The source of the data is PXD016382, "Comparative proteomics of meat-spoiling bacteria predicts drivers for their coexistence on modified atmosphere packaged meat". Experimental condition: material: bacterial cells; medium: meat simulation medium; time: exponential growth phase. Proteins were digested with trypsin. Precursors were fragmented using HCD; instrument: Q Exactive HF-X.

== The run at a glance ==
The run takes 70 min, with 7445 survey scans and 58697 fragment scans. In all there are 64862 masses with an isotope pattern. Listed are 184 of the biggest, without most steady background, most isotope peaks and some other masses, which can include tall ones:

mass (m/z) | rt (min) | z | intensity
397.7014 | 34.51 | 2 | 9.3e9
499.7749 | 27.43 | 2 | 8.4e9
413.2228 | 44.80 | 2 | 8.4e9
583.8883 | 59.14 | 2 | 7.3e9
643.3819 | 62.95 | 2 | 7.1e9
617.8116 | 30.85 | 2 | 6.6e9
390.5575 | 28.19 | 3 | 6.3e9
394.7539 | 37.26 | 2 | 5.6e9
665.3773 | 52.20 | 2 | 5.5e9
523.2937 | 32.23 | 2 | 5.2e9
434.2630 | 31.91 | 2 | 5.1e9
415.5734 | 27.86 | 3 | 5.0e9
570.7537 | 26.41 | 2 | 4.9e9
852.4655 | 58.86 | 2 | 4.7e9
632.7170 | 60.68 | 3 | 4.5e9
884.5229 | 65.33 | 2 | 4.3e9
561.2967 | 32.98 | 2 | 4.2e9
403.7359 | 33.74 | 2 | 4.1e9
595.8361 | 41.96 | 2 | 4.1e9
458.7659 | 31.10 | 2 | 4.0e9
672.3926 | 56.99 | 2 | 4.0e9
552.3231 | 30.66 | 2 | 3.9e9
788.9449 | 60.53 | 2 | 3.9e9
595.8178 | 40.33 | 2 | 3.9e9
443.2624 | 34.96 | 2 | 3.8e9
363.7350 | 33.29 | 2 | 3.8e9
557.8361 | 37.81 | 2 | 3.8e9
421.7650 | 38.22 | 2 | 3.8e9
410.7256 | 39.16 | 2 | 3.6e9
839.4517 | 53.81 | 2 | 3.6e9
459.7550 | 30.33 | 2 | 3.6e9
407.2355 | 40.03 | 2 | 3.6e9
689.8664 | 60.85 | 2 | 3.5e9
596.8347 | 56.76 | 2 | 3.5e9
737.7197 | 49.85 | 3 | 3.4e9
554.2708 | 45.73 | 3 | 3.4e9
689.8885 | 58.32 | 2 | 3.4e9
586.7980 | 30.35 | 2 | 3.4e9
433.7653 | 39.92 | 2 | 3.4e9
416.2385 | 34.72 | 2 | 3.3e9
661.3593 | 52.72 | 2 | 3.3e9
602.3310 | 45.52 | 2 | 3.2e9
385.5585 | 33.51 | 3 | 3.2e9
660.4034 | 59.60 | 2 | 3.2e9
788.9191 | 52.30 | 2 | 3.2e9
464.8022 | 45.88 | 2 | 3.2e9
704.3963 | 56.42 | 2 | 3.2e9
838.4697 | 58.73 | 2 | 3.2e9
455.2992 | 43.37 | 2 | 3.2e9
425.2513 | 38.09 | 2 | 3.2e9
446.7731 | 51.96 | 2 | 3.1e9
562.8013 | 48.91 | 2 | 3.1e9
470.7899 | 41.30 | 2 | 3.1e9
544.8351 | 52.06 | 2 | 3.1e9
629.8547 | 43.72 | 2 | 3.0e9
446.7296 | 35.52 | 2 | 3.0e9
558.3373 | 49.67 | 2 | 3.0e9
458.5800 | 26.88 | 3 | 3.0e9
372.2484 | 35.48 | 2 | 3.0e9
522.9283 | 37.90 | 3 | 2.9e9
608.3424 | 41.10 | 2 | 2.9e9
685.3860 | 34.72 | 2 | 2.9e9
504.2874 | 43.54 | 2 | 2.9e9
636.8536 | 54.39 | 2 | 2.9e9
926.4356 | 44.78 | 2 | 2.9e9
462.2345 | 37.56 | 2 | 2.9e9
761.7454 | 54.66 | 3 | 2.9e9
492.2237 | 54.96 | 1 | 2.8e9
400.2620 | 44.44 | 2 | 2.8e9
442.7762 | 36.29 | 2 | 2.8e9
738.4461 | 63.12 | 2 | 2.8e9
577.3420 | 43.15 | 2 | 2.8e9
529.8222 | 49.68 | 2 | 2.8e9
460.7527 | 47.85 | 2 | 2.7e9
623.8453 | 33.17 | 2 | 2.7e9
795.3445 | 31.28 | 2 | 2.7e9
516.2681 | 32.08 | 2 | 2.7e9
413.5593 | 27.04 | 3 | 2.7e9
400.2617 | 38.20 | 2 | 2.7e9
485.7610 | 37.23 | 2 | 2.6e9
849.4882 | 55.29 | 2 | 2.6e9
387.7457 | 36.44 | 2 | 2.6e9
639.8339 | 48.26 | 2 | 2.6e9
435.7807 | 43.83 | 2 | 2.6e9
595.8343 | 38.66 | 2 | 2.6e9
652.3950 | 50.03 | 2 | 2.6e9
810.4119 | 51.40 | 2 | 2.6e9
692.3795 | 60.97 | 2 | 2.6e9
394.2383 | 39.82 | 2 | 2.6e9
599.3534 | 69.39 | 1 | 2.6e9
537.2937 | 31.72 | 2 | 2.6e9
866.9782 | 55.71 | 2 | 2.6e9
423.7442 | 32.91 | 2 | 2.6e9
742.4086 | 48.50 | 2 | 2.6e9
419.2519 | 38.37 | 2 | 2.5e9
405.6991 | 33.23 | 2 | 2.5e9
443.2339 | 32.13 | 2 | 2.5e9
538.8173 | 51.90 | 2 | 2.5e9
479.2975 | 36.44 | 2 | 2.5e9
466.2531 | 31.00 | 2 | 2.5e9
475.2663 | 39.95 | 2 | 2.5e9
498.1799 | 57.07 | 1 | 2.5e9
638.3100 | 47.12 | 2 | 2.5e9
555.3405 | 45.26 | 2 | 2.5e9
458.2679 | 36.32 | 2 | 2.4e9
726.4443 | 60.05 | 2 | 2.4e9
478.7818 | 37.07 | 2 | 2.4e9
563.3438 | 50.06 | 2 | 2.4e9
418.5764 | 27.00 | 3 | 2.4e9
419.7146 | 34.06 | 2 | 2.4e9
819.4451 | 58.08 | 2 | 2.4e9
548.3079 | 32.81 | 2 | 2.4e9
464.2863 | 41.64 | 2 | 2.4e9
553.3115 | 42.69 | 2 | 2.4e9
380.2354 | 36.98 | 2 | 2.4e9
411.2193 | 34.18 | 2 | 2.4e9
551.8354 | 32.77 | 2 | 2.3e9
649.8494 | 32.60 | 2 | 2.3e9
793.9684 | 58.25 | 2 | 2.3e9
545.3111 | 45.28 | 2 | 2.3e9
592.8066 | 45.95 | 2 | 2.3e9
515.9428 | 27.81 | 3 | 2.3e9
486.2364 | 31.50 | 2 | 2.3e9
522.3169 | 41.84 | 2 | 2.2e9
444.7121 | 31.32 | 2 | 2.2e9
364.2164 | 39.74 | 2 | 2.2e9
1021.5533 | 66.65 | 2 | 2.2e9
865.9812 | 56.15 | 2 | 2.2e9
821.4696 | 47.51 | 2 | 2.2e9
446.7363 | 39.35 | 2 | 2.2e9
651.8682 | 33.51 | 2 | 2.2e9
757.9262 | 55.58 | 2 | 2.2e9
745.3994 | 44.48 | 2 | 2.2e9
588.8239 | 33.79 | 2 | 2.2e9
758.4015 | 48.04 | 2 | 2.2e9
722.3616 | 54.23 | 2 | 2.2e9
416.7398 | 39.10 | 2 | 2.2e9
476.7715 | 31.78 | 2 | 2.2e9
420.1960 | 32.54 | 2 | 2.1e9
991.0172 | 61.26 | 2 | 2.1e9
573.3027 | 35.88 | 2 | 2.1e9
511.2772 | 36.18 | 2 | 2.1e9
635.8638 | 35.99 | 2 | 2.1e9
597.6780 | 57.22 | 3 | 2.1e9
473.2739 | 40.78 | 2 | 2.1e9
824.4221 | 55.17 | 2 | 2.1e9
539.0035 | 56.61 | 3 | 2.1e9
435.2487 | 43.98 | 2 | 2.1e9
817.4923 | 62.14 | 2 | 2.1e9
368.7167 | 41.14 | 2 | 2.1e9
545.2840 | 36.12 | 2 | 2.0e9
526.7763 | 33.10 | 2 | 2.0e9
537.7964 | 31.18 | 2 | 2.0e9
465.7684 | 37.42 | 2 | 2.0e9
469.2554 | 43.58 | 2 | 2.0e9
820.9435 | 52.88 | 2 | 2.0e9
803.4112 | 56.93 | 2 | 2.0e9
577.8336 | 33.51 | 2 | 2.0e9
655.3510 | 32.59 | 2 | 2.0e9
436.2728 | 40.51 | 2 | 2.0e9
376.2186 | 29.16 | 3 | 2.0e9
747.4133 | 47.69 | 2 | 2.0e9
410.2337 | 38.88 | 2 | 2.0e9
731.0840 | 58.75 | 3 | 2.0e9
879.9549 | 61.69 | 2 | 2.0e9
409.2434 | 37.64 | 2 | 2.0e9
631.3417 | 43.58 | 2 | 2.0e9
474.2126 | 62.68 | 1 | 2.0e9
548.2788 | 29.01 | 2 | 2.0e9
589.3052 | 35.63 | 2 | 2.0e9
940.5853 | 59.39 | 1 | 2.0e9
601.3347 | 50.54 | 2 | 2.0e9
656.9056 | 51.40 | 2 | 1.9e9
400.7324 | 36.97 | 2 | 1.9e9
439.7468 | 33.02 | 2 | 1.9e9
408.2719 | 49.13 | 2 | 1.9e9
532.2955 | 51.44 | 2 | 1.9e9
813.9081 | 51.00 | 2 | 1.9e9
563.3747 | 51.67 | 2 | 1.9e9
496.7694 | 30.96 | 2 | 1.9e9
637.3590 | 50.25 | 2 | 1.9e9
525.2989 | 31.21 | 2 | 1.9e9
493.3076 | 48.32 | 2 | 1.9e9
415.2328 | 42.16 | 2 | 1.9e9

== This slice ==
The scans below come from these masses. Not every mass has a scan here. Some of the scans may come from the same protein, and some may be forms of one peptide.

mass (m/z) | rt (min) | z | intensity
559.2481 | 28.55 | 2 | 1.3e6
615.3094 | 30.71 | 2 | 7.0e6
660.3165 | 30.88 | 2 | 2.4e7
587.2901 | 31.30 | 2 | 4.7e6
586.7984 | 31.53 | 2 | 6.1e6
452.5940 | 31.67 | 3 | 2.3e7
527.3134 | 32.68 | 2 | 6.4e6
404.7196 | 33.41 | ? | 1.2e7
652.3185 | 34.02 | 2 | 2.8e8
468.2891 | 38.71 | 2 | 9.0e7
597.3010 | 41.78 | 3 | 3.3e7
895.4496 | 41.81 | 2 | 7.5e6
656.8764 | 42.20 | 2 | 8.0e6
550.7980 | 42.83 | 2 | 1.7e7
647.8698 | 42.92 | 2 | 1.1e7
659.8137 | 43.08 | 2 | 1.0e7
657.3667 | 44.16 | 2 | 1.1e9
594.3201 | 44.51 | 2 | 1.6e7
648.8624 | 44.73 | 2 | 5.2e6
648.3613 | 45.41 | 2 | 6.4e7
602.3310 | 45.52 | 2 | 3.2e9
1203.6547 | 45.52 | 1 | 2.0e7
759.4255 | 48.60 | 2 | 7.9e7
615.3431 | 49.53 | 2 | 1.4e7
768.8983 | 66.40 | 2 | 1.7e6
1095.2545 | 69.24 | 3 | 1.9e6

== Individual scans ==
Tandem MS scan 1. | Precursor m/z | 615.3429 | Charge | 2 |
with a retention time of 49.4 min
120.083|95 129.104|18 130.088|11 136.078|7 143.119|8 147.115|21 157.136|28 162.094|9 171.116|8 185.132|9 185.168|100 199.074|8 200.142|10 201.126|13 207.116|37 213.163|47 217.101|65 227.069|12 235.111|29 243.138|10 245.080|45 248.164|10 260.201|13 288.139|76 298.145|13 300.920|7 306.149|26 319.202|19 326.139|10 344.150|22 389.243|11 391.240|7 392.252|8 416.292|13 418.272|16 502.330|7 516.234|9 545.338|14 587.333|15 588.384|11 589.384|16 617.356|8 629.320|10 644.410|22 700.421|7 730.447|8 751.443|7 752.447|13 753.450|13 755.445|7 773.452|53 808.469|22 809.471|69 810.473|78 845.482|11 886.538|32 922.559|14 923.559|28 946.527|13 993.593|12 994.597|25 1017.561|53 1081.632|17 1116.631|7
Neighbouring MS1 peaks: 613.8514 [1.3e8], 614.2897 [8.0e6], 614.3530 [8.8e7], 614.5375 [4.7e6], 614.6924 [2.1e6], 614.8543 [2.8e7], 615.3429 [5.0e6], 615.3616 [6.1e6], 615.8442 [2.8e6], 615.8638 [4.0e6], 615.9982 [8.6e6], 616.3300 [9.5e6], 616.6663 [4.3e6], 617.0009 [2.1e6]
Possible identities:
1. EDVIEVEGVIK	99%
Protein: Translation initiation factor IF-1 (infA, A0A1D2KUH5)
Peak labels: 147.115 = y(1), 260.201 = y(2), 416.292 = y(4), 545.338 = y(5), 644.410 = y(6), 773.452 = y(7), 886.538 = y(8), 245.080 = b(2), 344.150 = b(3), 129.104 = y(1)-H2O, 130.088 = y(1)-NH3, 755.445 = y(7)-H2O, 227.069 = b(2)-H2O, 326.139 = b(3)-H2O

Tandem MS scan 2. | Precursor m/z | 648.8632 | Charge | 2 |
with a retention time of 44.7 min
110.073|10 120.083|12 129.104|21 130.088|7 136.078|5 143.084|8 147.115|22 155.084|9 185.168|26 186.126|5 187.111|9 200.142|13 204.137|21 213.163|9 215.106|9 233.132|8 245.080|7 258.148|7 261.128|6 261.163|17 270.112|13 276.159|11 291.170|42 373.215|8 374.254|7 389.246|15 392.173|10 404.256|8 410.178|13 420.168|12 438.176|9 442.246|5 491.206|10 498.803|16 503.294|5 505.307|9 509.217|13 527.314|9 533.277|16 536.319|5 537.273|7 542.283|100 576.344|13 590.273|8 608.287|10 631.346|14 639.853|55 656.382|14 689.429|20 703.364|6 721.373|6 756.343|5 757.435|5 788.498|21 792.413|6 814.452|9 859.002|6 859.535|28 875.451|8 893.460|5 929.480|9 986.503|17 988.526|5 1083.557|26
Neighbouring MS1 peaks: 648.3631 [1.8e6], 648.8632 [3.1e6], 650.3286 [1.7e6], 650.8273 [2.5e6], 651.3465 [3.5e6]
Possible identities:
1. ENGHAVLATISGK	90%
Protein: Translation initiation factor IF-1 (infA, A0A1D2KUH5)
Peak labels: 147.115 = y(1), 204.137 = y(2), 291.170 = y(3), 404.256 = y(4), 505.307 = y(5), 576.344 = y(6), 689.429 = y(7), 788.498 = y(8), 859.535 = y(9), 498.803 = y(10)++, 527.314 = y(11)++, 438.176 = b(4), 509.217 = b(5), 608.287 = b(6), 721.373 = b(7), 792.413 = b(8), 893.460 = b(9), 129.104 = y(1)-H2O, 130.088 = y(1)-NH3, 186.126 = y(2)-H2O, 187.111 = y(2)-NH3, 420.168 = b(4)-H2O, 491.206 = b(5)-H2O, 590.273 = b(6)-H2O, 703.364 = b(7)-H2O, 875.451 = b(9)-H2O, 639.853 = p-H2O++, 185.168 = int VL-CO, 213.163 = int VL, 258.148 = int ISG, 373.215 = int ATIS, 110.073 = immonium H

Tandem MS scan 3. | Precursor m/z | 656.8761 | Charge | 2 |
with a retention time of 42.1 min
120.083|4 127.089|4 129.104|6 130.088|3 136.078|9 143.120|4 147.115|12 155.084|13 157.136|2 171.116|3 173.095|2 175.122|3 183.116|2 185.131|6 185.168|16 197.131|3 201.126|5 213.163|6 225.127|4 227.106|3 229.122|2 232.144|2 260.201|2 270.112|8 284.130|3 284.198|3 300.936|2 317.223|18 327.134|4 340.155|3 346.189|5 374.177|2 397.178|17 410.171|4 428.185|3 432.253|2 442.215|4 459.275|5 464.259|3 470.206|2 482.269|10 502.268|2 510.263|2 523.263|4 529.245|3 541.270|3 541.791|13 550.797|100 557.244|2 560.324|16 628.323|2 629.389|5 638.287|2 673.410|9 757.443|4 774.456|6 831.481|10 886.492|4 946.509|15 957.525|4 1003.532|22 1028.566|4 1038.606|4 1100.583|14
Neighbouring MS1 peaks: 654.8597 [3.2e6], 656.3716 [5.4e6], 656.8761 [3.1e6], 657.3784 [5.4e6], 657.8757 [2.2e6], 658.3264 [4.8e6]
Possible identities:
1. LVPGDGTITINGR	99%
Protein: Small ribosomal subunit protein uS9 (rpsI, A0A1D2KUU8)
Peak labels: 175.122 = y(1), 232.144 = y(2), 346.189 = y(3), 459.275 = y(4), 560.324 = y(5), 673.410 = y(6), 774.456 = y(7), 831.481 = y(8), 946.509 = y(9), 1003.532 = y(10), 502.268 = y(10)++, 1100.583 = y(11), 550.797 = y(11)++, 213.163 = b(2), 482.269 = b(5), 541.791 = y(11)-H2O++, 464.259 = b(5)-H2O, 185.168 = a(2), 127.089 = int PG-CO, 155.084 = int PG, 197.131 = int VP, 270.112 = int PGD, 327.134 = int PGDG, 428.185 = int PGDGT, 541.270 = int PGDGTI

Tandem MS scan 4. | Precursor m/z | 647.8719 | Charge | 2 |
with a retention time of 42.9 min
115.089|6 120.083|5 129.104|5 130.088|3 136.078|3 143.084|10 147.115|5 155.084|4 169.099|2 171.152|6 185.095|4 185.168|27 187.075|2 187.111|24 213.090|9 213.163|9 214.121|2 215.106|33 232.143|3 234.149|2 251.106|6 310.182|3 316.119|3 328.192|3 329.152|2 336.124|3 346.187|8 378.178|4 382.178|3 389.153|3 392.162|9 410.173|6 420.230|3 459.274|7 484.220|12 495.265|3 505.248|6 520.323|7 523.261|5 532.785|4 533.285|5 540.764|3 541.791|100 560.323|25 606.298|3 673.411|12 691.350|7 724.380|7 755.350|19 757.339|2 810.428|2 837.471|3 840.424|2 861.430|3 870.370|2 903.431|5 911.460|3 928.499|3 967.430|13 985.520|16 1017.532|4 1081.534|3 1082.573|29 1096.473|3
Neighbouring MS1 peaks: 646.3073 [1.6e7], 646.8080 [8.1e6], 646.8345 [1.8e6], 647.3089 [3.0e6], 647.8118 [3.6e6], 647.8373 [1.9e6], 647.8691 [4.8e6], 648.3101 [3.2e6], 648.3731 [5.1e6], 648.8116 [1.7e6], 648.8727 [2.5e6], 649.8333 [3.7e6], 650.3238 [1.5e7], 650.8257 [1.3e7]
Possible identities:
1. LVPGD(-18.01)GTITINGR	45%
2. LVPGDGT(-18.01)ITINGR	40%
Protein: Small ribosomal subunit protein uS9 (rpsI, A0A1D2KUU8)
Peak labels, taking the likeliest candidate: 232.143 = y(2), 346.187 = y(3), 459.274 = y(4), 560.323 = y(5), 673.411 = y(6), 928.499 = y(9), 985.520 = y(10), 1082.573 = y(11), 541.791 = y(11)++, 213.163 = b(2), 532.785 = y(11)-H2O++, 185.168 = a(2), 155.084 = int PG, 410.173 = int PGD(-18.01)GT, 523.261 = int PGD(-18.01)GTI, 533.285 = y(11)-H2O++ iso1

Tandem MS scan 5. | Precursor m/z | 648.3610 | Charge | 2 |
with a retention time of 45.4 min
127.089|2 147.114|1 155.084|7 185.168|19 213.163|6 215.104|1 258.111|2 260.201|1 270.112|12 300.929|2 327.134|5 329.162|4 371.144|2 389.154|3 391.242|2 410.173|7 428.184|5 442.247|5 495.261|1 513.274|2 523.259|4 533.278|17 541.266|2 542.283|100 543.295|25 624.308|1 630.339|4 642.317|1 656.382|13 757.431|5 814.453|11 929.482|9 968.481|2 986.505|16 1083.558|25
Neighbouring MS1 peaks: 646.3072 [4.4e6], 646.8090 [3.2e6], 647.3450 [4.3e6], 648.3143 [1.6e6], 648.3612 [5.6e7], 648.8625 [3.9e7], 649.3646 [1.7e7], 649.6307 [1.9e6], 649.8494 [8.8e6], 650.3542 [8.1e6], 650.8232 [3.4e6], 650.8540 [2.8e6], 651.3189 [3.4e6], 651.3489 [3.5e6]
Compared with scan 3, this peptide measures about 17.03 Da lighter. Recurring here: scan 3's b(2). Shifted by that mass: that scan's y(3) to 329.162, y(4) to 442.247, y(5) to 543.295, y(6) to 656.382, y(7) to 757.431.
Possible identities:
1. LVPGDGTITIN(-17.03)GR	70%
Protein: Small ribosomal subunit protein uS9 (rpsI, A0A1D2KUU8), if the peptide is right
Peak labels: 329.162 = y(3), 442.247 = y(4), 543.295 = y(5), 656.382 = y(6), 757.431 = y(7), 814.453 = y(8), 929.482 = y(9), 986.505 = y(10), 1083.558 = y(11), 542.283 = y(11)++, 213.163 = b(2), 533.278 = y(11)-H2O++, 185.168 = a(2), 127.089 = int PG-CO, 155.084 = int PG, 270.112 = int PGD, 327.134 = int PGDG, 428.184 = int PGDGT, 541.266 = int PGDGTI

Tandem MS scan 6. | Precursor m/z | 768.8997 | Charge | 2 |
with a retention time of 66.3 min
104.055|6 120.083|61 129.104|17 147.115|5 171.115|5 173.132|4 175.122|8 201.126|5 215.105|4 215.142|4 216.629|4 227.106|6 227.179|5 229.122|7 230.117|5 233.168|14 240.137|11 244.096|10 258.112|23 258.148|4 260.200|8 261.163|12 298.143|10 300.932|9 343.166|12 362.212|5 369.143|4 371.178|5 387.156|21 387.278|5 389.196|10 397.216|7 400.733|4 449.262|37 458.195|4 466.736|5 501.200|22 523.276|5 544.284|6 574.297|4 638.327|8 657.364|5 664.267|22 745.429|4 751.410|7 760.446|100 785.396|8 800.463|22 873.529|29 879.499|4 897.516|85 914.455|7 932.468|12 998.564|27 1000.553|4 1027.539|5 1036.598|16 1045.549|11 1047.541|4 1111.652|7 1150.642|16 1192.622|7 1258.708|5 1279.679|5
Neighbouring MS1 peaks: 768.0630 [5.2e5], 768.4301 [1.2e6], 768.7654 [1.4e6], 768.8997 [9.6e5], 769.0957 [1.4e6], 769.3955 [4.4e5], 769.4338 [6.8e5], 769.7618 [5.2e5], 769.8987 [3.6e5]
Possible identities:
1. (+43.01)-DVENYIPFEVLR	85%
Protein: Small ribosomal subunit protein uS9 (rpsI, A0A1D2KUU8)
Peak labels: 175.122 = y(1), 387.278 = y(3), 760.446 = y(6), 873.529 = y(7), 1036.598 = y(8), 1150.642 = y(9), 1279.679 = y(10), 258.112 = b(2), 387.156 = b(3), 501.200 = b(4), 664.267 = b(5), 369.143 = b(3)-H2O, 230.117 = a(2), 201.126 = int VE-CO, 229.122 = int VE, 244.096 = int EN, 343.166 = int VEN, 120.083 = immonium F

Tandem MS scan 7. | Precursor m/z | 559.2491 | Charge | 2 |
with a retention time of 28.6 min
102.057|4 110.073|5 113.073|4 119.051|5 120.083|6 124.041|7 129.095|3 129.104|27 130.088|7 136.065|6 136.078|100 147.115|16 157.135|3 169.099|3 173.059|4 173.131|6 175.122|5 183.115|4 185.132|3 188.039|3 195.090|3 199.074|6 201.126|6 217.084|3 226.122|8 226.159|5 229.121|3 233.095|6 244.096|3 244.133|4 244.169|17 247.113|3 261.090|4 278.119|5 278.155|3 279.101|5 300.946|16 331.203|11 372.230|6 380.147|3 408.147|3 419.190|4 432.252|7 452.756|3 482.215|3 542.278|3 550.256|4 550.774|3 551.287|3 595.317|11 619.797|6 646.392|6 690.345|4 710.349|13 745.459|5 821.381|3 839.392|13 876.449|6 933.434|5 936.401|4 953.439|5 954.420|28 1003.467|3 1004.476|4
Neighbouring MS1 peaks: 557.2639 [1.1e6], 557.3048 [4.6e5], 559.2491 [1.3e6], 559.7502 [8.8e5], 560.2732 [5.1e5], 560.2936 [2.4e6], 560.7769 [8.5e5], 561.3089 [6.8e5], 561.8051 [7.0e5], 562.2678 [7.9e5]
Possible identities:
1. YN(+0.98)EDYTSPK	95%
Protein: NAD-dependent malic enzyme (Conversion of malate into pyruvate) (maeC, A0A2X0QBC8)
Peak labels: 147.115 = y(1), 244.169 = y(2), 331.203 = y(3), 432.252 = y(4), 595.317 = y(5), 710.349 = y(6), 839.392 = y(7), 954.420 = y(8), 279.101 = b(2), 408.147 = b(3), 129.104 = y(1)-H2O, 130.088 = y(1)-NH3, 226.159 = y(2)-H2O, 821.381 = y(7)-H2O, 936.401 = y(8)-H2O, 261.090 = b(2)-H2O, 380.147 = a(3), 102.057 = immonium E, 136.078 = immonium Y

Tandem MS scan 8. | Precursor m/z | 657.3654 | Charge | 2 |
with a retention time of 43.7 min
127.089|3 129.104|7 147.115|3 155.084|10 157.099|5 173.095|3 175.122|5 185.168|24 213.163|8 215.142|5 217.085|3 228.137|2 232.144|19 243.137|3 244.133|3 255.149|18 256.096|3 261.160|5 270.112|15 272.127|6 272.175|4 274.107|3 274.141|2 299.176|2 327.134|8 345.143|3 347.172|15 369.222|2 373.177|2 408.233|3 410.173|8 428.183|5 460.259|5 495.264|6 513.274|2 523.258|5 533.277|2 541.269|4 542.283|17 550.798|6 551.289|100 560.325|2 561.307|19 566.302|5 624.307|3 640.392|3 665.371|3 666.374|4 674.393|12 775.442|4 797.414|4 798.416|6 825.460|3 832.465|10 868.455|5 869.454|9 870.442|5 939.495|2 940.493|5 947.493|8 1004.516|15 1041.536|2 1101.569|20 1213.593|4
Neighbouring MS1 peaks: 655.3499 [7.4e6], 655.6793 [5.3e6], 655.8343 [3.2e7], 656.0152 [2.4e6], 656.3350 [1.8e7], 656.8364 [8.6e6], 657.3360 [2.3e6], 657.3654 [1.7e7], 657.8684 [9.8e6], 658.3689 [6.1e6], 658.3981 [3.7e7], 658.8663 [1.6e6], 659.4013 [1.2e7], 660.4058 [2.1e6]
Compared with scan 3, the neutral mass is about 0.98 Da heavier. The peaks in common include scan 3's b(2), y(1) and y(2). Moved by the same mass: that scan's y(3) to 347.172, y(4) to 460.259, y(5) to 561.307, y(6) to 674.393, y(7) to 775.442.
Possible identities:
1. LVPGDGTITIN(+0.98)GR	99%
Protein: Small ribosomal subunit protein uS9 (rpsI, A0A1D2KUU8)
Peak labels: 175.122 = y(1), 232.144 = y(2), 347.172 = y(3), 460.259 = y(4), 561.307 = y(5), 674.393 = y(6), 775.442 = y(7), 832.465 = y(8), 947.493 = y(9), 1004.516 = y(10), 1101.569 = y(11), 551.289 = y(11)++, 213.163 = b(2), 542.283 = y(11)-H2O++, 185.168 = a(2), 127.089 = int PG-CO, 155.084 = int PG, 215.142 = int TI, 256.096 = int DGT-H2O, 270.112 = int PGD, 274.107 = int DGT, 327.134 = int PGDG, 428.183 = int PGDGT, 541.269 = int PGDGTI

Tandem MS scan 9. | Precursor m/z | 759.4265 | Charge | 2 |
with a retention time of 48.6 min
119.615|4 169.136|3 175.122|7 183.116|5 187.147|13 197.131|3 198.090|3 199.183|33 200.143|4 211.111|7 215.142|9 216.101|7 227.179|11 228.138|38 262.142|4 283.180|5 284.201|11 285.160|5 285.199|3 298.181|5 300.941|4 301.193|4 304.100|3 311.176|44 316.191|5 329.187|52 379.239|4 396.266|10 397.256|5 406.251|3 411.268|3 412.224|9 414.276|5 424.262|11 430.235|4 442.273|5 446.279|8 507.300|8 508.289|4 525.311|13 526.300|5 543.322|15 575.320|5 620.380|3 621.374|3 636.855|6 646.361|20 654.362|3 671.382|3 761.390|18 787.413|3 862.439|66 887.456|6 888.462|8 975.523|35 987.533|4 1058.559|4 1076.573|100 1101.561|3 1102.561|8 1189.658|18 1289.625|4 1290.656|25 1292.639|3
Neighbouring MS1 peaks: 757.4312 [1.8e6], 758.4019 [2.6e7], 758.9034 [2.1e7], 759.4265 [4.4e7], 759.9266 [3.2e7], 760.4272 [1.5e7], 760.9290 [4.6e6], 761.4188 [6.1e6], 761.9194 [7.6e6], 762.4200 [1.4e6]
Possible identities:
1. LNTITITDAETAVR	99%
Protein: NAD-dependent malic enzyme (Conversion of malate into pyruvate) (maeC, A0A2X0QBC8)
Peak labels: 175.122 = y(1), 446.279 = y(4), 575.320 = y(5), 646.361 = y(6), 761.390 = y(7), 862.439 = y(8), 975.523 = y(9), 1076.573 = y(10), 1189.658 = y(11), 228.138 = b(2), 329.187 = b(3), 442.273 = b(4), 543.322 = b(5), 1058.559 = y(10)-H2O, 636.855 = y(12)-H2O++, 211.111 = b(2)-NH3, 311.176 = b(3)-H2O, 424.262 = b(4)-H2O, 525.311 = b(5)-H2O, 526.300 = b(5)-NH3, 200.143 = a(2), 301.193 = a(3), 414.276 = a(4), 187.147 = int TI-CO, 197.131 = int TI-H2O, 198.090 = int NT-H2O, 215.142 = int TI, 216.101 = int NT, 298.181 = int TIT-H2O, 316.191 = int TIT, 430.235 = int NTIT
Probably co-isolated: IIGMDVTDQPALDK (2+, m/z 758.40): 227.179 = b(2), 262.142 = y(2), 284.201 = b(3), 671.382 = y(6), 887.456 = y(8), 1101.561 = y(10), 1289.625 = y(12)

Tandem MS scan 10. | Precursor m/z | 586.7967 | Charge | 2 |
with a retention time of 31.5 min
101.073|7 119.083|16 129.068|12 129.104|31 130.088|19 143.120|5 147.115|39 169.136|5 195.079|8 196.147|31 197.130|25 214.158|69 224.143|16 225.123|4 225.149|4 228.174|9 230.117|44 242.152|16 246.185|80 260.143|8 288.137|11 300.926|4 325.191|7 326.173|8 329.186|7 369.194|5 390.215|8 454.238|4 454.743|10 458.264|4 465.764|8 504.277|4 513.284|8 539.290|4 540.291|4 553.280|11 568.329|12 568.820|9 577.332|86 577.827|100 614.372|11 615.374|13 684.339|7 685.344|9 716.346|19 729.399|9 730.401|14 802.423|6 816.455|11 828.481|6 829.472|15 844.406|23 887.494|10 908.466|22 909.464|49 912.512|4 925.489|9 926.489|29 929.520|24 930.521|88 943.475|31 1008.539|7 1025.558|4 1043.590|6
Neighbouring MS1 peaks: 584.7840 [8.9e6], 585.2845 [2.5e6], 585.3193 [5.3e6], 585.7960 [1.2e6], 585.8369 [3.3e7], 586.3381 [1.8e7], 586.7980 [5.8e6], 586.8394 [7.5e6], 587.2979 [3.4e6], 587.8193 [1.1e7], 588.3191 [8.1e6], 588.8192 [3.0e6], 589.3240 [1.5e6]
Possible identities:
1. TQVQYYGTGR	90%
Protein: Small ribosomal subunit protein uS9 (rpsI, A0A1D2KUU8)
Peak labels: 390.215 = y(4), 553.280 = y(5), 716.346 = y(6), 844.406 = y(7), 943.475 = y(8), 230.117 = b(2), 329.186 = b(3), 101.073 = immonium Q
Probably co-isolated: QITVDRPDVK (2+, m/z 585.84): 147.115 = y(1), 242.152 = b(2), 246.185 = y(2), 458.264 = y(4), 614.372 = y(5), 729.399 = y(6), 925.489 = b(8), 929.520 = y(8)

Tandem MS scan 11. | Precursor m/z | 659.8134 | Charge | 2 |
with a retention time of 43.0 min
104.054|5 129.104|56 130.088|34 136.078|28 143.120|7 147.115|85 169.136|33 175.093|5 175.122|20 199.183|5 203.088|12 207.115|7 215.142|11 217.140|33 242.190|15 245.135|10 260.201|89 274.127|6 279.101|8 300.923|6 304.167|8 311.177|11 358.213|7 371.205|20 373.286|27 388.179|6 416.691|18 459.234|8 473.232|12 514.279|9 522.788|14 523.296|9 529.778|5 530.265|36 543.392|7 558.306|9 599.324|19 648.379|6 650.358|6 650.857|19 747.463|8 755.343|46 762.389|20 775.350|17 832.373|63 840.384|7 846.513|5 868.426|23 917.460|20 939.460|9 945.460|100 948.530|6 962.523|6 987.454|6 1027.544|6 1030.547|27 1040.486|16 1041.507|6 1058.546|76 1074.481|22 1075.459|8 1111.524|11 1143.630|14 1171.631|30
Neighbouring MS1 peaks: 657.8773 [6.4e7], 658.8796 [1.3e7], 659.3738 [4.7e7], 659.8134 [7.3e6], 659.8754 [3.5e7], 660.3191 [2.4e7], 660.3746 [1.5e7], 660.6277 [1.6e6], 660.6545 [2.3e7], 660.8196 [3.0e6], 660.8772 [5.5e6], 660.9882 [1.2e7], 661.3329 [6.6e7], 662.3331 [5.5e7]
Possible identities:
1. LMSFDENTYAK	90%
Protein: 3-keto-disaccharide hydrolase domain-containing protein (CNY62_00800, A0A291KJ21)
Peak labels: 147.115 = y(1), 840.384 = y(7), 987.454 = y(8), 1074.481 = y(9), 245.135 = b(2), 129.104 = y(1)-H2O, 130.088 = y(1)-NH3, 217.140 = a(2), 104.054 = immonium M, 136.078 = immonium Y
Probably co-isolated: RVDMSGEGIILK (2+, m/z 659.37): 260.201 = y(2), 373.286 = y(3), 543.392 = y(5), 775.350 = b(7), 832.373 = b(8), 945.460 = b(9), 1058.546 = b(10), 1171.631 = b(11)

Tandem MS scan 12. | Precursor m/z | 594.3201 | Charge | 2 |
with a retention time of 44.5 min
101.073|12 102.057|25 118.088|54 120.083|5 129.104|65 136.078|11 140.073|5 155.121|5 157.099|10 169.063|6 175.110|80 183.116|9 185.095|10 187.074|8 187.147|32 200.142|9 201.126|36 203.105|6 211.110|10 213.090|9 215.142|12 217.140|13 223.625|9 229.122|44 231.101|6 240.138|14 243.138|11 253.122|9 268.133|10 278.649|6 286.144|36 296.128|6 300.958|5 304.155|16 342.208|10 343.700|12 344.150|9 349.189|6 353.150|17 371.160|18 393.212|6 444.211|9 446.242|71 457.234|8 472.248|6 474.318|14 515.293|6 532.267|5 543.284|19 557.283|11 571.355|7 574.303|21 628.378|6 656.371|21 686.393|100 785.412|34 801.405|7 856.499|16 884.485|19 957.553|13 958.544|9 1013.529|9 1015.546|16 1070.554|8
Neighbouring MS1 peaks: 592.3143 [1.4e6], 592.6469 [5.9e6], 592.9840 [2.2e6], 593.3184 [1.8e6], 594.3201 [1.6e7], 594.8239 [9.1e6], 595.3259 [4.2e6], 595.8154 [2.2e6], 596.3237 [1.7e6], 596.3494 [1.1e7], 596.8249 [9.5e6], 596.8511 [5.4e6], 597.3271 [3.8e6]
Possible identities:
1. AKEDVIEVEGV	99%
Protein: Translation initiation factor IF-1 (infA, A0A1D2KUH5)
Peak labels: 118.088 = y(1), 175.110 = y(2), 304.155 = y(3), 532.267 = y(5), 200.142 = b(2), 444.211 = b(4), 543.284 = b(5), 656.371 = b(6), 785.412 = b(7), 393.212 = b(7)++, 884.485 = b(8), 1013.529 = b(9), 1070.554 = b(10), 157.099 = y(2)-H2O, 286.144 = y(3)-H2O, 183.116 = b(2)-NH3, 515.293 = a(5), 628.378 = a(6), 342.208 = int VIE, 344.150 = int EDV, 457.234 = int EDVI, 472.248 = int KEDV, 102.057 = immonium E

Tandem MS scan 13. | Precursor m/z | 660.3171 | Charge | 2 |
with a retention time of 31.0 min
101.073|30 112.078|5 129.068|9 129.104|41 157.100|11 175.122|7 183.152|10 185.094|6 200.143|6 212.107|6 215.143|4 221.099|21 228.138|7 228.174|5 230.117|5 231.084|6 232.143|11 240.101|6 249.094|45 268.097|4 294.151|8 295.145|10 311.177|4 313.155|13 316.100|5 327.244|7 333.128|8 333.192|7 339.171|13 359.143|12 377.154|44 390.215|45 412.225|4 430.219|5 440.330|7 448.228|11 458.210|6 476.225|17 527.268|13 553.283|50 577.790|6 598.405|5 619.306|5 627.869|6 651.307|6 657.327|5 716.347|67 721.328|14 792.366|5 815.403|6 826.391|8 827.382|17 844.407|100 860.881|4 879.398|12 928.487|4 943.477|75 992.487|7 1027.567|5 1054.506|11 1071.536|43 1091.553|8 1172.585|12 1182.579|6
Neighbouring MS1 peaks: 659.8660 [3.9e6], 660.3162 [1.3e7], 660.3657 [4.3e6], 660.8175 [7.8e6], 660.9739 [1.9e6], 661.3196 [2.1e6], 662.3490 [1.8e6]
Against scan 10, this peptide measures about 147.04 Da heavier. Recurring here: scan 10's y(4), y(5), y(6), y(7) and y(8). Shifted by that mass: scan 10's b(2) to 377.154 (b(3) here), b(3) to 476.225 (b(4) here).
Possible identities:
1. M(+15.99)TQVQYYGTGR	99%
Protein: Small ribosomal subunit protein uS9 (rpsI, A0A1D2KUU8)
Peak labels: 175.122 = y(1), 232.143 = y(2), 333.192 = y(3), 390.215 = y(4), 553.283 = y(5), 716.347 = y(6), 844.407 = y(7), 943.477 = y(8), 1071.536 = y(9), 1172.585 = y(10), 249.094 = b(2), 377.154 = b(3), 476.225 = b(4), 826.391 = y(7)-H2O, 827.382 = y(7)-NH3, 1054.506 = y(9)-NH3, 527.268 = y(9)-H2O++, 577.790 = y(10)-H2O++, 185.094 = b(2)-CH4SO, 231.084 = b(2)-H2O, 313.155 = b(3)-CH4SO, 359.143 = b(3)-H2O, 412.225 = b(4)-CH4SO, 458.210 = b(4)-H2O, 221.099 = a(2), 448.228 = a(4), 651.307 = p-H2O++, 200.143 = int QV-CO, 212.107 = int TQ-H2O, 228.138 = int QV, 230.117 = int TQ, 101.073 = immonium Q
Probably co-isolated: KVVISAPASGDM(+15.99)K (2+, m/z 659.87): 228.174 = b(2), 294.151 = y(2), 327.244 = b(3), 440.330 = b(4), 598.405 = b(6), 721.328 = y(7), 792.366 = y(8), 879.398 = y(9), 992.487 = y(10), 1091.553 = y(11)

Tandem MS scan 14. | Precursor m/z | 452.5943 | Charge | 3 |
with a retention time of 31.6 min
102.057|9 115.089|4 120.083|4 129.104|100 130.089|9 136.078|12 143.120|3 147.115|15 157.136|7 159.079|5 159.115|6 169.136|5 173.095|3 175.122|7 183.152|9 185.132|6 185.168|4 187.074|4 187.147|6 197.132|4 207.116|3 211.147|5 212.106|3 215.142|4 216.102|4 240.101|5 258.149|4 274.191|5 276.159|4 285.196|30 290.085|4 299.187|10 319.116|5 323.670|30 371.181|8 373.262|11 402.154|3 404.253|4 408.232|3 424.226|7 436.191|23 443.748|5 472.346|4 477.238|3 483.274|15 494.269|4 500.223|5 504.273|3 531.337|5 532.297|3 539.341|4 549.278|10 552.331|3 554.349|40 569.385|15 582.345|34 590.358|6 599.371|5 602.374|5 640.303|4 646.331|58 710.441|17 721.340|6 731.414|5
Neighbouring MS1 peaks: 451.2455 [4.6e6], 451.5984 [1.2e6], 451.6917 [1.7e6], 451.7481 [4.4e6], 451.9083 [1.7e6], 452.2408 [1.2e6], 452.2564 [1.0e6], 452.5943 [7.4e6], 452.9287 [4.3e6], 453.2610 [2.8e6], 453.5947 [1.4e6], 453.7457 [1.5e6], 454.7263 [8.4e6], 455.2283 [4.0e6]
Possible identities:
1. (+43.01)-VRPSVKPIC(+57.02)EK	85%
Protein: Large ribosomal subunit protein bL36 (rpmJ, A0A1D2KUT8)
Peak labels: 147.115 = y(1), 276.159 = y(2), 436.191 = y(3), 549.278 = y(4), 646.331 = y(5), 323.670 = y(5)++, 299.187 = b(2), 483.274 = b(4), 582.345 = b(5), 710.441 = b(6), 404.253 = b(7)++, 129.104 = y(1)-H2O, 130.089 = y(1)-NH3, 258.149 = y(2)-H2O, 532.297 = b(9)-NH3++, 115.089 = a(1), 554.349 = a(5), 371.181 = int PIC(+57.02), 500.223 = int PIC(+57.02)E, 102.057 = immonium E

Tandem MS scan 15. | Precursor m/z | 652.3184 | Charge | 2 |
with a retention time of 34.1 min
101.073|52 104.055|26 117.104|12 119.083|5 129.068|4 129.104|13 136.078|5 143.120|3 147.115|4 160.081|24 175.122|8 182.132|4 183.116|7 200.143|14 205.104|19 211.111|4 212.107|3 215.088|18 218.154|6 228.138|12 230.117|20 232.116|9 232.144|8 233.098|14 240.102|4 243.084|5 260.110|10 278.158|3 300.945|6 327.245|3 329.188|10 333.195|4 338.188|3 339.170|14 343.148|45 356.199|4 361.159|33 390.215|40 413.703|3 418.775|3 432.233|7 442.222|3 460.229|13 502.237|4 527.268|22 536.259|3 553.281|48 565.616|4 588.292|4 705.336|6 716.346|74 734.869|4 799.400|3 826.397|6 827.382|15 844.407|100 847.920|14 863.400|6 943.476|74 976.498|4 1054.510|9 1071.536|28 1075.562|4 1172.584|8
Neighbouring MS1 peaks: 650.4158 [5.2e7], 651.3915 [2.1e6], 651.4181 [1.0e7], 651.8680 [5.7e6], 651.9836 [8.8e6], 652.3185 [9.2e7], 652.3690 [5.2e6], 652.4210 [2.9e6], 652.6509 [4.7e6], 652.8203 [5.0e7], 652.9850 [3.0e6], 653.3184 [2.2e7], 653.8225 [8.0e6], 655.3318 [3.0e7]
Relative to scan 13, this peptide measures about 16.00 Da lighter. The peaks in common include that scan's y(3), y(4), y(5), y(6), y(7), y(8), y(9) and y(10). Shifted by that mass: scan 13's b(2) to 233.098, b(3) to 361.159, b(4) to 460.229.
Possible identities:
1. MTQVQYYGTGR	99%
Protein: Small ribosomal subunit protein uS9 (rpsI, A0A1D2KUU8)
Peak labels: 175.122 = y(1), 232.144 = y(2), 333.195 = y(3), 390.215 = y(4), 553.281 = y(5), 716.346 = y(6), 844.407 = y(7), 943.476 = y(8), 1071.536 = y(9), 1172.584 = y(10), 233.098 = b(2), 361.159 = b(3), 460.229 = b(4), 588.292 = b(5), 536.259 = y(5)-NH3, 826.397 = y(7)-H2O, 827.382 = y(7)-NH3, 413.703 = y(7)-H2O++, 1054.510 = y(9)-NH3, 527.268 = y(9)-H2O++, 215.088 = b(2)-H2O, 343.148 = b(3)-H2O, 442.222 = b(4)-H2O, 205.104 = a(2), 432.233 = a(4), 200.143 = int QV-CO, 212.107 = int TQ-H2O, 228.138 = int QV, 230.117 = int TQ, 329.188 = int TQV, 356.199 = int QVQ, 101.073 = immonium Q, 104.055 = immonium M, 136.078 = immonium Y
Probably co-isolated: KVVISAPASGDMK (2+, m/z 651.87): 147.115 = y(1), 278.158 = y(2), 327.245 = b(3), 705.336 = y(7), 863.400 = y(9), 1075.562 = y(11)

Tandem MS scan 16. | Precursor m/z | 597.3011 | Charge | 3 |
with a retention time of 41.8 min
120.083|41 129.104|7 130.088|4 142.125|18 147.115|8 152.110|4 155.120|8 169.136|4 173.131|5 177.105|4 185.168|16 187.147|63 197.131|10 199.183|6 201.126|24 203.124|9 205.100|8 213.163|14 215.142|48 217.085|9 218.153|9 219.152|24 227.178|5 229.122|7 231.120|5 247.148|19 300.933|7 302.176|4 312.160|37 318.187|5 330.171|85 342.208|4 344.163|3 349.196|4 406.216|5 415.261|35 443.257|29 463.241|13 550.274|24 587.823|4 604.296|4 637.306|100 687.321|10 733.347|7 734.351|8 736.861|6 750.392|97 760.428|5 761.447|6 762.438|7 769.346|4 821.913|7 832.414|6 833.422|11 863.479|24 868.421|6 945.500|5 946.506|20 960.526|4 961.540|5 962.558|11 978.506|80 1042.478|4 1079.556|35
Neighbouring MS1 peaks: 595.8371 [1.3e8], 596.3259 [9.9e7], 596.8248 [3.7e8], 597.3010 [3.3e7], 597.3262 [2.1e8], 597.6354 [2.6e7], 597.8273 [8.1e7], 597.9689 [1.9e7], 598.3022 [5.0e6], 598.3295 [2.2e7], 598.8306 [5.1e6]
Possible identities:
1. FGLVTTEHEDLTDGQK	90%
Protein: NAD-dependent malic enzyme (Conversion of malate into pyruvate) (maeC, A0A2X0QBC8)
Peak labels: 147.115 = y(1), 687.321 = y(12)++, 736.861 = y(13)++, 821.913 = y(15)++, 205.100 = b(2), 318.187 = b(3), 129.104 = y(1)-H2O, 130.088 = y(1)-NH3, 177.105 = a(2), 120.083 = immonium F
Probably co-isolated: ITDIISSGGMAK (2+, m/z 596.83): 215.142 = b(2), 218.153 = y(2), 330.171 = b(3), 349.196 = y(3), 406.216 = y(4), 443.257 = b(4), 463.241 = y(5), 550.274 = y(6), 637.306 = y(7), 750.392 = y(8), 863.479 = y(9), 978.506 = y(10), 1079.556 = y(11)

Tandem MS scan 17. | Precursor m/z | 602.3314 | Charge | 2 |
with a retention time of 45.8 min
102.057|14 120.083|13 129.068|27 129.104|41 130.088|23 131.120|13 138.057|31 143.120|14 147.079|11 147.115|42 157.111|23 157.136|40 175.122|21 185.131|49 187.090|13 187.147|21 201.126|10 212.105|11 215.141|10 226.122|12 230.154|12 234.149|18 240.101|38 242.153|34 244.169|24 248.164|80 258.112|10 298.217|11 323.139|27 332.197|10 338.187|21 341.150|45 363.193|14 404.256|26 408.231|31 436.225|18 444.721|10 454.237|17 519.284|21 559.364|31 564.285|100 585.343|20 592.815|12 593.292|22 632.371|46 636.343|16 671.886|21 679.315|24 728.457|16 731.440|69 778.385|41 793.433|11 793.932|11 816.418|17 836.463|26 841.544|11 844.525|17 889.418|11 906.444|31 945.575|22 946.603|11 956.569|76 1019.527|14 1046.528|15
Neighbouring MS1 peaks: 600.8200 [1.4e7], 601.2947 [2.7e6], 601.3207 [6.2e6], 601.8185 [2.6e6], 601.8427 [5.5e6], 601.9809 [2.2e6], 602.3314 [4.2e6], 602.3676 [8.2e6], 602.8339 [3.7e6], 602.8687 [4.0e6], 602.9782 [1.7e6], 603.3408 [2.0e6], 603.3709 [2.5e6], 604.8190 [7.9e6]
Possible identities:
1. ALLQVDPEYR	99%
Protein: Small ribosomal subunit protein uS9 (rpsI, A0A1D2KUU8)
Peak labels: 175.122 = y(1), 338.187 = y(2), 564.285 = y(4), 679.315 = y(5), 778.385 = y(6), 906.444 = y(7), 1019.527 = y(8), 185.131 = b(2), 298.217 = b(3), 157.111 = y(1)-H2O, 889.418 = y(7)-NH3, 444.721 = y(7)-H2O++, 157.136 = a(2), 102.057 = immonium E

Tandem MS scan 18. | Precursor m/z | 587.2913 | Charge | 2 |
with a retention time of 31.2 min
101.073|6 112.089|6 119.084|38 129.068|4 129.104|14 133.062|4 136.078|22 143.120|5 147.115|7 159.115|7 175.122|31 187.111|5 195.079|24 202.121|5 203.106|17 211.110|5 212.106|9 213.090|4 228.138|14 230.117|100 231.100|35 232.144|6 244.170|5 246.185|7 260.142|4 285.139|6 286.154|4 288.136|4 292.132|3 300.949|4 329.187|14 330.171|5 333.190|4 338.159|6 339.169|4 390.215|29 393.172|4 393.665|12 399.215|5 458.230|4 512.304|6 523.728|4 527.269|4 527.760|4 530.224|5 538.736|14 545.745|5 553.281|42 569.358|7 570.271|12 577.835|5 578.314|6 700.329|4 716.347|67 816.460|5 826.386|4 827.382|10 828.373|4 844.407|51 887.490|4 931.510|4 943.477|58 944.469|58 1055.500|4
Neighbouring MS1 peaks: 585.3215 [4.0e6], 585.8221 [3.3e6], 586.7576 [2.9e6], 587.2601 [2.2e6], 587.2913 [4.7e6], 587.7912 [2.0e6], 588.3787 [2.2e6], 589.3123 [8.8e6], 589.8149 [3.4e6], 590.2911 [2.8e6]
Against scan 10, this peptide measures about 0.99 Da heavier. The peaks in common include scan 10's y(4), y(5), y(6), y(7) and y(8). Shifted by that mass: that scan's b(2) to 231.100, b(3) to 330.171.
Possible identities:
1. TQ(+0.98)VQYYGTGR	60%
2. TQVQYYGTGR as its M+1 isotope	25%
Protein: Small ribosomal subunit protein uS9 (rpsI, A0A1D2KUU8)
Peak labels, taking the likeliest candidate: 175.122 = y(1), 232.144 = y(2), 333.190 = y(3), 390.215 = y(4), 553.281 = y(5), 716.347 = y(6), 844.407 = y(7), 943.477 = y(8), 231.100 = b(2), 330.171 = b(3), 458.230 = b(4), 827.382 = y(7)-NH3, 1055.500 = y(9)-NH3, 527.760 = y(9)-H2O++, 213.090 = b(2)-H2O, 203.106 = a(2), 228.138 = int VQ, 292.132 = int QY, 101.073 = immonium Q, 112.089 = immonium R-NH3, 136.078 = immonium Y

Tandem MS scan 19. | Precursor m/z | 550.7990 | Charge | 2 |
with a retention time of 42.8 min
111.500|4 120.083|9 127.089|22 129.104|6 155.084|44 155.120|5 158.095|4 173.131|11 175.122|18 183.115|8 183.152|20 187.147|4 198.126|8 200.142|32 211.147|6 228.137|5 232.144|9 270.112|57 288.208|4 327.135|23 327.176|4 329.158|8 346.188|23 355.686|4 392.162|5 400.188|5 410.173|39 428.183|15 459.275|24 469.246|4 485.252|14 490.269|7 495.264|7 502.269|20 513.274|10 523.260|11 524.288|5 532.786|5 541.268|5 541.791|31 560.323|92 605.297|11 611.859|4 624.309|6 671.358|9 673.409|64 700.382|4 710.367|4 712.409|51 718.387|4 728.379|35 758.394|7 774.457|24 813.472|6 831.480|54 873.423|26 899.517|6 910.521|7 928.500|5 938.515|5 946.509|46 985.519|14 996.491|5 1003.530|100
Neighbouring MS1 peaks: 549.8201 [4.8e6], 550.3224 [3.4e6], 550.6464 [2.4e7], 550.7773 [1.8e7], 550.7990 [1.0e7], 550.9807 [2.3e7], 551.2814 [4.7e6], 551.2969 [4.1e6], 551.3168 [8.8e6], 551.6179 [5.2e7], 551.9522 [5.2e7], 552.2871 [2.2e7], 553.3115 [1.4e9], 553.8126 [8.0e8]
Compared with scan 3, the neutral mass is about 212.15 Da lighter. The peaks in common include that scan's y(4), y(5), y(6), y(7), y(8), y(9), y(10) and y(10)++. Moved by the same mass: scan 3's b(5) to 270.112 (b(3) here).
Possible identities:
1. PGDGTITINGR	99%
Protein: Small ribosomal subunit protein uS9 (rpsI, A0A1D2KUU8)
Peak labels: 175.122 = y(1), 232.144 = y(2), 346.188 = y(3), 459.275 = y(4), 560.323 = y(5), 673.409 = y(6), 774.457 = y(7), 831.480 = y(8), 946.509 = y(9), 1003.530 = y(10), 502.269 = y(10)++, 155.084 = b(2), 270.112 = b(3), 327.135 = b(4), 428.183 = b(5), 541.268 = b(6), 158.095 = y(1)-NH3, 329.158 = y(3)-NH3, 813.472 = y(8)-H2O, 928.500 = y(9)-H2O, 985.519 = y(10)-H2O, 410.173 = b(5)-H2O, 523.260 = b(6)-H2O, 624.309 = b(7)-H2O, 127.089 = a(2), 400.188 = a(5), 513.274 = a(6), 541.791 = p-H2O++, 200.142 = int IN-CO, 228.137 = int IN

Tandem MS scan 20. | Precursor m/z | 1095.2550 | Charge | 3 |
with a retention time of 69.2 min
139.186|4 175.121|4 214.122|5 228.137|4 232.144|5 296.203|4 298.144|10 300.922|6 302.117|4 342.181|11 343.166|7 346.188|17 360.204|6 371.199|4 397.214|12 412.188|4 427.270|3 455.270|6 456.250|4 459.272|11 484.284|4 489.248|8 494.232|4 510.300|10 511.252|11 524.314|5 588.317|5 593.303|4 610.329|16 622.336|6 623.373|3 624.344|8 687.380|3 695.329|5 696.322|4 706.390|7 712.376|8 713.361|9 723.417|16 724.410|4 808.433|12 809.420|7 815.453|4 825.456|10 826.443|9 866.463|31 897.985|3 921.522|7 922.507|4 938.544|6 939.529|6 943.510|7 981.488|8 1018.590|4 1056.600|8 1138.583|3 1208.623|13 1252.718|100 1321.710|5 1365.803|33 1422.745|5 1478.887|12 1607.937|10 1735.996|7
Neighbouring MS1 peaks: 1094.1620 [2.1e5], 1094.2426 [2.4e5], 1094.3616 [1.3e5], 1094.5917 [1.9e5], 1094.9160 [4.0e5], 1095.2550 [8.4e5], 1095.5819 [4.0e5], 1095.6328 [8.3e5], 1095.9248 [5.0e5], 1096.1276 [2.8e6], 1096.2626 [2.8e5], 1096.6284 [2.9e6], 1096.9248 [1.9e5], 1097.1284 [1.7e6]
Possible identities:
1. VNPAEVLPVVLDVGTNNETLINDPFYLGNR as its M+1 isotope	80%
Protein: NAD-dependent malic enzyme (Conversion of malate into pyruvate) (maeC, A0A2X0QBC8), if the peptide is right
Peak labels: 175.121 = y(1), 346.188 = y(3), 459.272 = y(4), 622.336 = y(5), 866.463 = y(7), 981.488 = y(8), 1208.623 = y(10), 1321.710 = y(11), 1422.745 = y(12), 214.122 = b(2), 511.252 = b(5), 610.329 = b(6), 723.417 = b(7), 1018.590 = b(10), 494.232 = b(5)-NH3, 593.303 = b(6)-NH3, 706.390 = b(7)-NH3, 296.203 = int PVV, 298.144 = int PAE, 343.166 = int IND, 397.214 = int PAEV, 412.188 = int NPAE, 456.250 = int LIND, 510.300 = int PAEVL, 524.314 = int PVVLD

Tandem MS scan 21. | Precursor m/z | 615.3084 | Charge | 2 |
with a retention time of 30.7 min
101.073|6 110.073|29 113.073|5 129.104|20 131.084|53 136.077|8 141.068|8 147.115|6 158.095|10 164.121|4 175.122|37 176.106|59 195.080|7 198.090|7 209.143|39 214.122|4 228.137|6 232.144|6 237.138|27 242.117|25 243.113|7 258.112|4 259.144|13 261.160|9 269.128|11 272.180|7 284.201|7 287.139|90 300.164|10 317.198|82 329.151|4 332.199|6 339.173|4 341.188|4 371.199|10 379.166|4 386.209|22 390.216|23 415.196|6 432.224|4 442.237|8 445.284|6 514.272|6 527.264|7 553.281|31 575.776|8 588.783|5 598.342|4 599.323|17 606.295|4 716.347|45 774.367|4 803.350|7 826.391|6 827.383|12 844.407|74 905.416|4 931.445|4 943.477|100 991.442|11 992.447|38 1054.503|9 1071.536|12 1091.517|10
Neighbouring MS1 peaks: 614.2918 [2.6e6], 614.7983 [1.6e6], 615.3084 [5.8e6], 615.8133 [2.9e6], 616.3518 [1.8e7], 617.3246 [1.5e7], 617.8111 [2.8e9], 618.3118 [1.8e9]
Against scan 10, the neutral mass is about 57.02 Da heavier. Recurring here: that scan's y(4), y(5), y(6), y(7) and y(8). Shifted by that mass: scan 10's b(2) to 287.139, b(3) to 386.209.
Possible identities:
1. (+57.02)-TQVQYYGTGR	85%
Protein: Small ribosomal subunit protein uS9 (rpsI, A0A1D2KUU8)
Peak labels: 175.122 = y(1), 232.144 = y(2), 390.216 = y(4), 553.281 = y(5), 716.347 = y(6), 844.407 = y(7), 943.477 = y(8), 1071.536 = y(9), 287.139 = b(2), 386.209 = b(3), 514.272 = b(4), 158.095 = y(1)-NH3, 826.391 = y(7)-H2O, 827.383 = y(7)-NH3, 1054.503 = y(9)-NH3, 527.264 = y(9)-H2O++, 269.128 = b(2)-H2O, 131.084 = a(1), 259.144 = a(2), 228.137 = int QV, 379.166 = int YGTG, 101.073 = immonium Q, 136.077 = immonium Y

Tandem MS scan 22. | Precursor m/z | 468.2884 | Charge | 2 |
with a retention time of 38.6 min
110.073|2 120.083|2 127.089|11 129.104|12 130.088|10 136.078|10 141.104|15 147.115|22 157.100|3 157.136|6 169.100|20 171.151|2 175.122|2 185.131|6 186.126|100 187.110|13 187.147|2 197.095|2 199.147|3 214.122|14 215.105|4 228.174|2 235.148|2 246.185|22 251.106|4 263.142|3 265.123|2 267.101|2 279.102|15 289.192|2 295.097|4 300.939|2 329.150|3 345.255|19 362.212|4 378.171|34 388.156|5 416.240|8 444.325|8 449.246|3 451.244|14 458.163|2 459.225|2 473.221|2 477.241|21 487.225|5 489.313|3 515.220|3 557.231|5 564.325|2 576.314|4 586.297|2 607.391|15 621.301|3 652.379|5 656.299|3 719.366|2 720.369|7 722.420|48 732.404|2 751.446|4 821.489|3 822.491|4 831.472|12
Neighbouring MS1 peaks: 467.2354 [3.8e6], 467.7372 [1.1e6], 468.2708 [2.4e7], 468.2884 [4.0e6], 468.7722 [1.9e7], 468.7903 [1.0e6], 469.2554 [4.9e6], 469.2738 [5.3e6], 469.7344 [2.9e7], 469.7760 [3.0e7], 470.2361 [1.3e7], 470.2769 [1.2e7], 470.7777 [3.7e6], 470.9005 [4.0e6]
Possible identities:
1. LAVYTVAAK	90%
Protein: NAD-dependent malic enzyme (Conversion of malate into pyruvate) (maeC, A0A2X0QBC8)
Peak labels: 147.115 = y(1), 289.192 = y(3), 489.313 = y(5), 652.379 = y(6), 751.446 = y(7), 822.491 = y(8), 185.131 = b(2), 129.104 = y(1)-H2O, 130.088 = y(1)-NH3, 157.136 = a(2), 136.078 = immonium Y
Probably co-isolated: NVDYVVVK (2+, m/z 468.27): 214.122 = b(2), 246.185 = y(2), 329.150 = b(3), 345.255 = y(3), 444.325 = y(4), 607.391 = y(5), 722.420 = y(6), 821.489 = y(7)

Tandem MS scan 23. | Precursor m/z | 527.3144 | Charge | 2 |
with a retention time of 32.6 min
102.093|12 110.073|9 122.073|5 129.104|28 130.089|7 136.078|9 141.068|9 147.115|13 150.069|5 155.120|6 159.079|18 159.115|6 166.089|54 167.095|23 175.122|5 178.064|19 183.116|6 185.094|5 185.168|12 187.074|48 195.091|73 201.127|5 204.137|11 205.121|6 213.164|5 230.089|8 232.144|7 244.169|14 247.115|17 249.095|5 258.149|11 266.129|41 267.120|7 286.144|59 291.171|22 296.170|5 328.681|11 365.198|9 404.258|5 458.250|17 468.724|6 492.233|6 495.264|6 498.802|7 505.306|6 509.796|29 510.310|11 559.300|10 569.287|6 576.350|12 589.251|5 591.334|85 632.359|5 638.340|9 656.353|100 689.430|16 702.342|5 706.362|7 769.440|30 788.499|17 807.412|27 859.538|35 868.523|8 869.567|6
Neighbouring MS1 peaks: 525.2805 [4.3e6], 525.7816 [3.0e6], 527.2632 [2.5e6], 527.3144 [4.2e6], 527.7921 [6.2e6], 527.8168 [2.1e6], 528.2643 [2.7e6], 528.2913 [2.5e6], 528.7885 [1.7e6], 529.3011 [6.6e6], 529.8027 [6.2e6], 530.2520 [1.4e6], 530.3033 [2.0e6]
Compared with scan 2, the neutral mass is about 243.10 Da lighter. Shared peaks include scan 2's y(3), y(4), y(5), y(6), y(7), y(8), y(9) and y(10)++. Shifted by that mass: that scan's b(6) to 365.198 (b(4) here).
Possible identities:
1. GHAVLATISGK	99%
Protein: Translation initiation factor IF-1 (infA, A0A1D2KUH5)
Peak labels: 147.115 = y(1), 204.137 = y(2), 291.171 = y(3), 404.258 = y(4), 505.306 = y(5), 576.350 = y(6), 689.430 = y(7), 788.499 = y(8), 859.538 = y(9), 498.802 = y(10)++, 195.091 = b(2), 266.129 = b(3), 365.198 = b(4), 129.104 = y(1)-H2O, 130.089 = y(1)-NH3, 632.359 = b(7)-H2O, 167.095 = a(2), 258.149 = int ISG, 110.073 = immonium H

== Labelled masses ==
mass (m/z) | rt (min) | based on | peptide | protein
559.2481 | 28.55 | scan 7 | YN(+0.98)EDYTSPK | maeC
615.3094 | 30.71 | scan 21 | (+57.02)-TQVQYYGTGR | rpsI
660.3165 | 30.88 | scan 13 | M(+15.99)TQVQYYGTGR | rpsI
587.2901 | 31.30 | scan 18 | TQ(+0.98)VQYYGTGR (uncertain) | rpsI
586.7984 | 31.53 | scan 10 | TQVQYYGTGR | rpsI
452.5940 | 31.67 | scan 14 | (+43.01)-VRPSVKPIC(+57.02)EK | rpmJ
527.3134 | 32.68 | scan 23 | GHAVLATISGK | infA
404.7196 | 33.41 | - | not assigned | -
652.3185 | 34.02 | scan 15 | MTQVQYYGTGR | rpsI
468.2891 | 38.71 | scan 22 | LAVYTVAAK | maeC
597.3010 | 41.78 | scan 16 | FGLVTTEHEDLTDGQK | maeC
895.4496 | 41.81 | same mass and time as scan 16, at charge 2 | FGLVTTEHEDLTDGQK | maeC
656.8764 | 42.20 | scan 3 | LVPGDGTITINGR | rpsI
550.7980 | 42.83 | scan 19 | PGDGTITINGR | rpsI
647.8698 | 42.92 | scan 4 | LVPGD(-18.01)GTITINGR (site uncertain) | rpsI
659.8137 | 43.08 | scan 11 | LMSFDENTYAK | 3-keto-disaccharide hydrolase domain-containing protein (A0A291KJ21)
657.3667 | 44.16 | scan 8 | LVPGDGTITIN(+0.98)GR | rpsI
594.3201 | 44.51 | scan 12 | AKEDVIEVEGV | infA
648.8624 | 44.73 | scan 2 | ENGHAVLATISGK | infA
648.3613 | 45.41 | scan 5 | LVPGDGTITIN(-17.03)GR (uncertain) | rpsI, if the peptide is right
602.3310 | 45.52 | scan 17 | ALLQVDPEYR | rpsI
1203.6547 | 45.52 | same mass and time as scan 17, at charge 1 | ALLQVDPEYR | rpsI
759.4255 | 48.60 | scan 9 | LNTITITDAETAVR | maeC
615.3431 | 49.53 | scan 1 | EDVIEVEGVIK | infA
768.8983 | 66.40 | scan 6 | (+43.01)-DVENYIPFEVLR | rpsI
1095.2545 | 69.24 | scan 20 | VNPAEVLPVVLDVGTNNETLINDPFYLGNR as its M+1 isotope (uncertain) | maeC, if the peptide is right

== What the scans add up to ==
- Scans 1, 2, 12 and 23: 4 peptides of Translation initiation factor IF-1 (infA, A0A1D2KUH5). These scans cover residues 2-14 and 27-39 of its 72 residues.
- Scans 3, 4, 6, 8, 10, 13, 15, 17, 18, 19 and 21: 6 peptides of Small ribosomal subunit protein uS9 (rpsI, A0A1D2KUU8). These scans cover residues 1-11, 21-45 and 86-95 of its 130 residues. Scan 5 may belong here too.
- Scans 7, 9, 16 and 22: 4 peptides of NAD-dependent malic enzyme (Conversion of malate into pyruvate) (maeC, A0A2X0QBC8). These scans cover residues 101-109, 166-174, 329-344 and 521-534 of its 543 residues. Scan 20 may belong here too.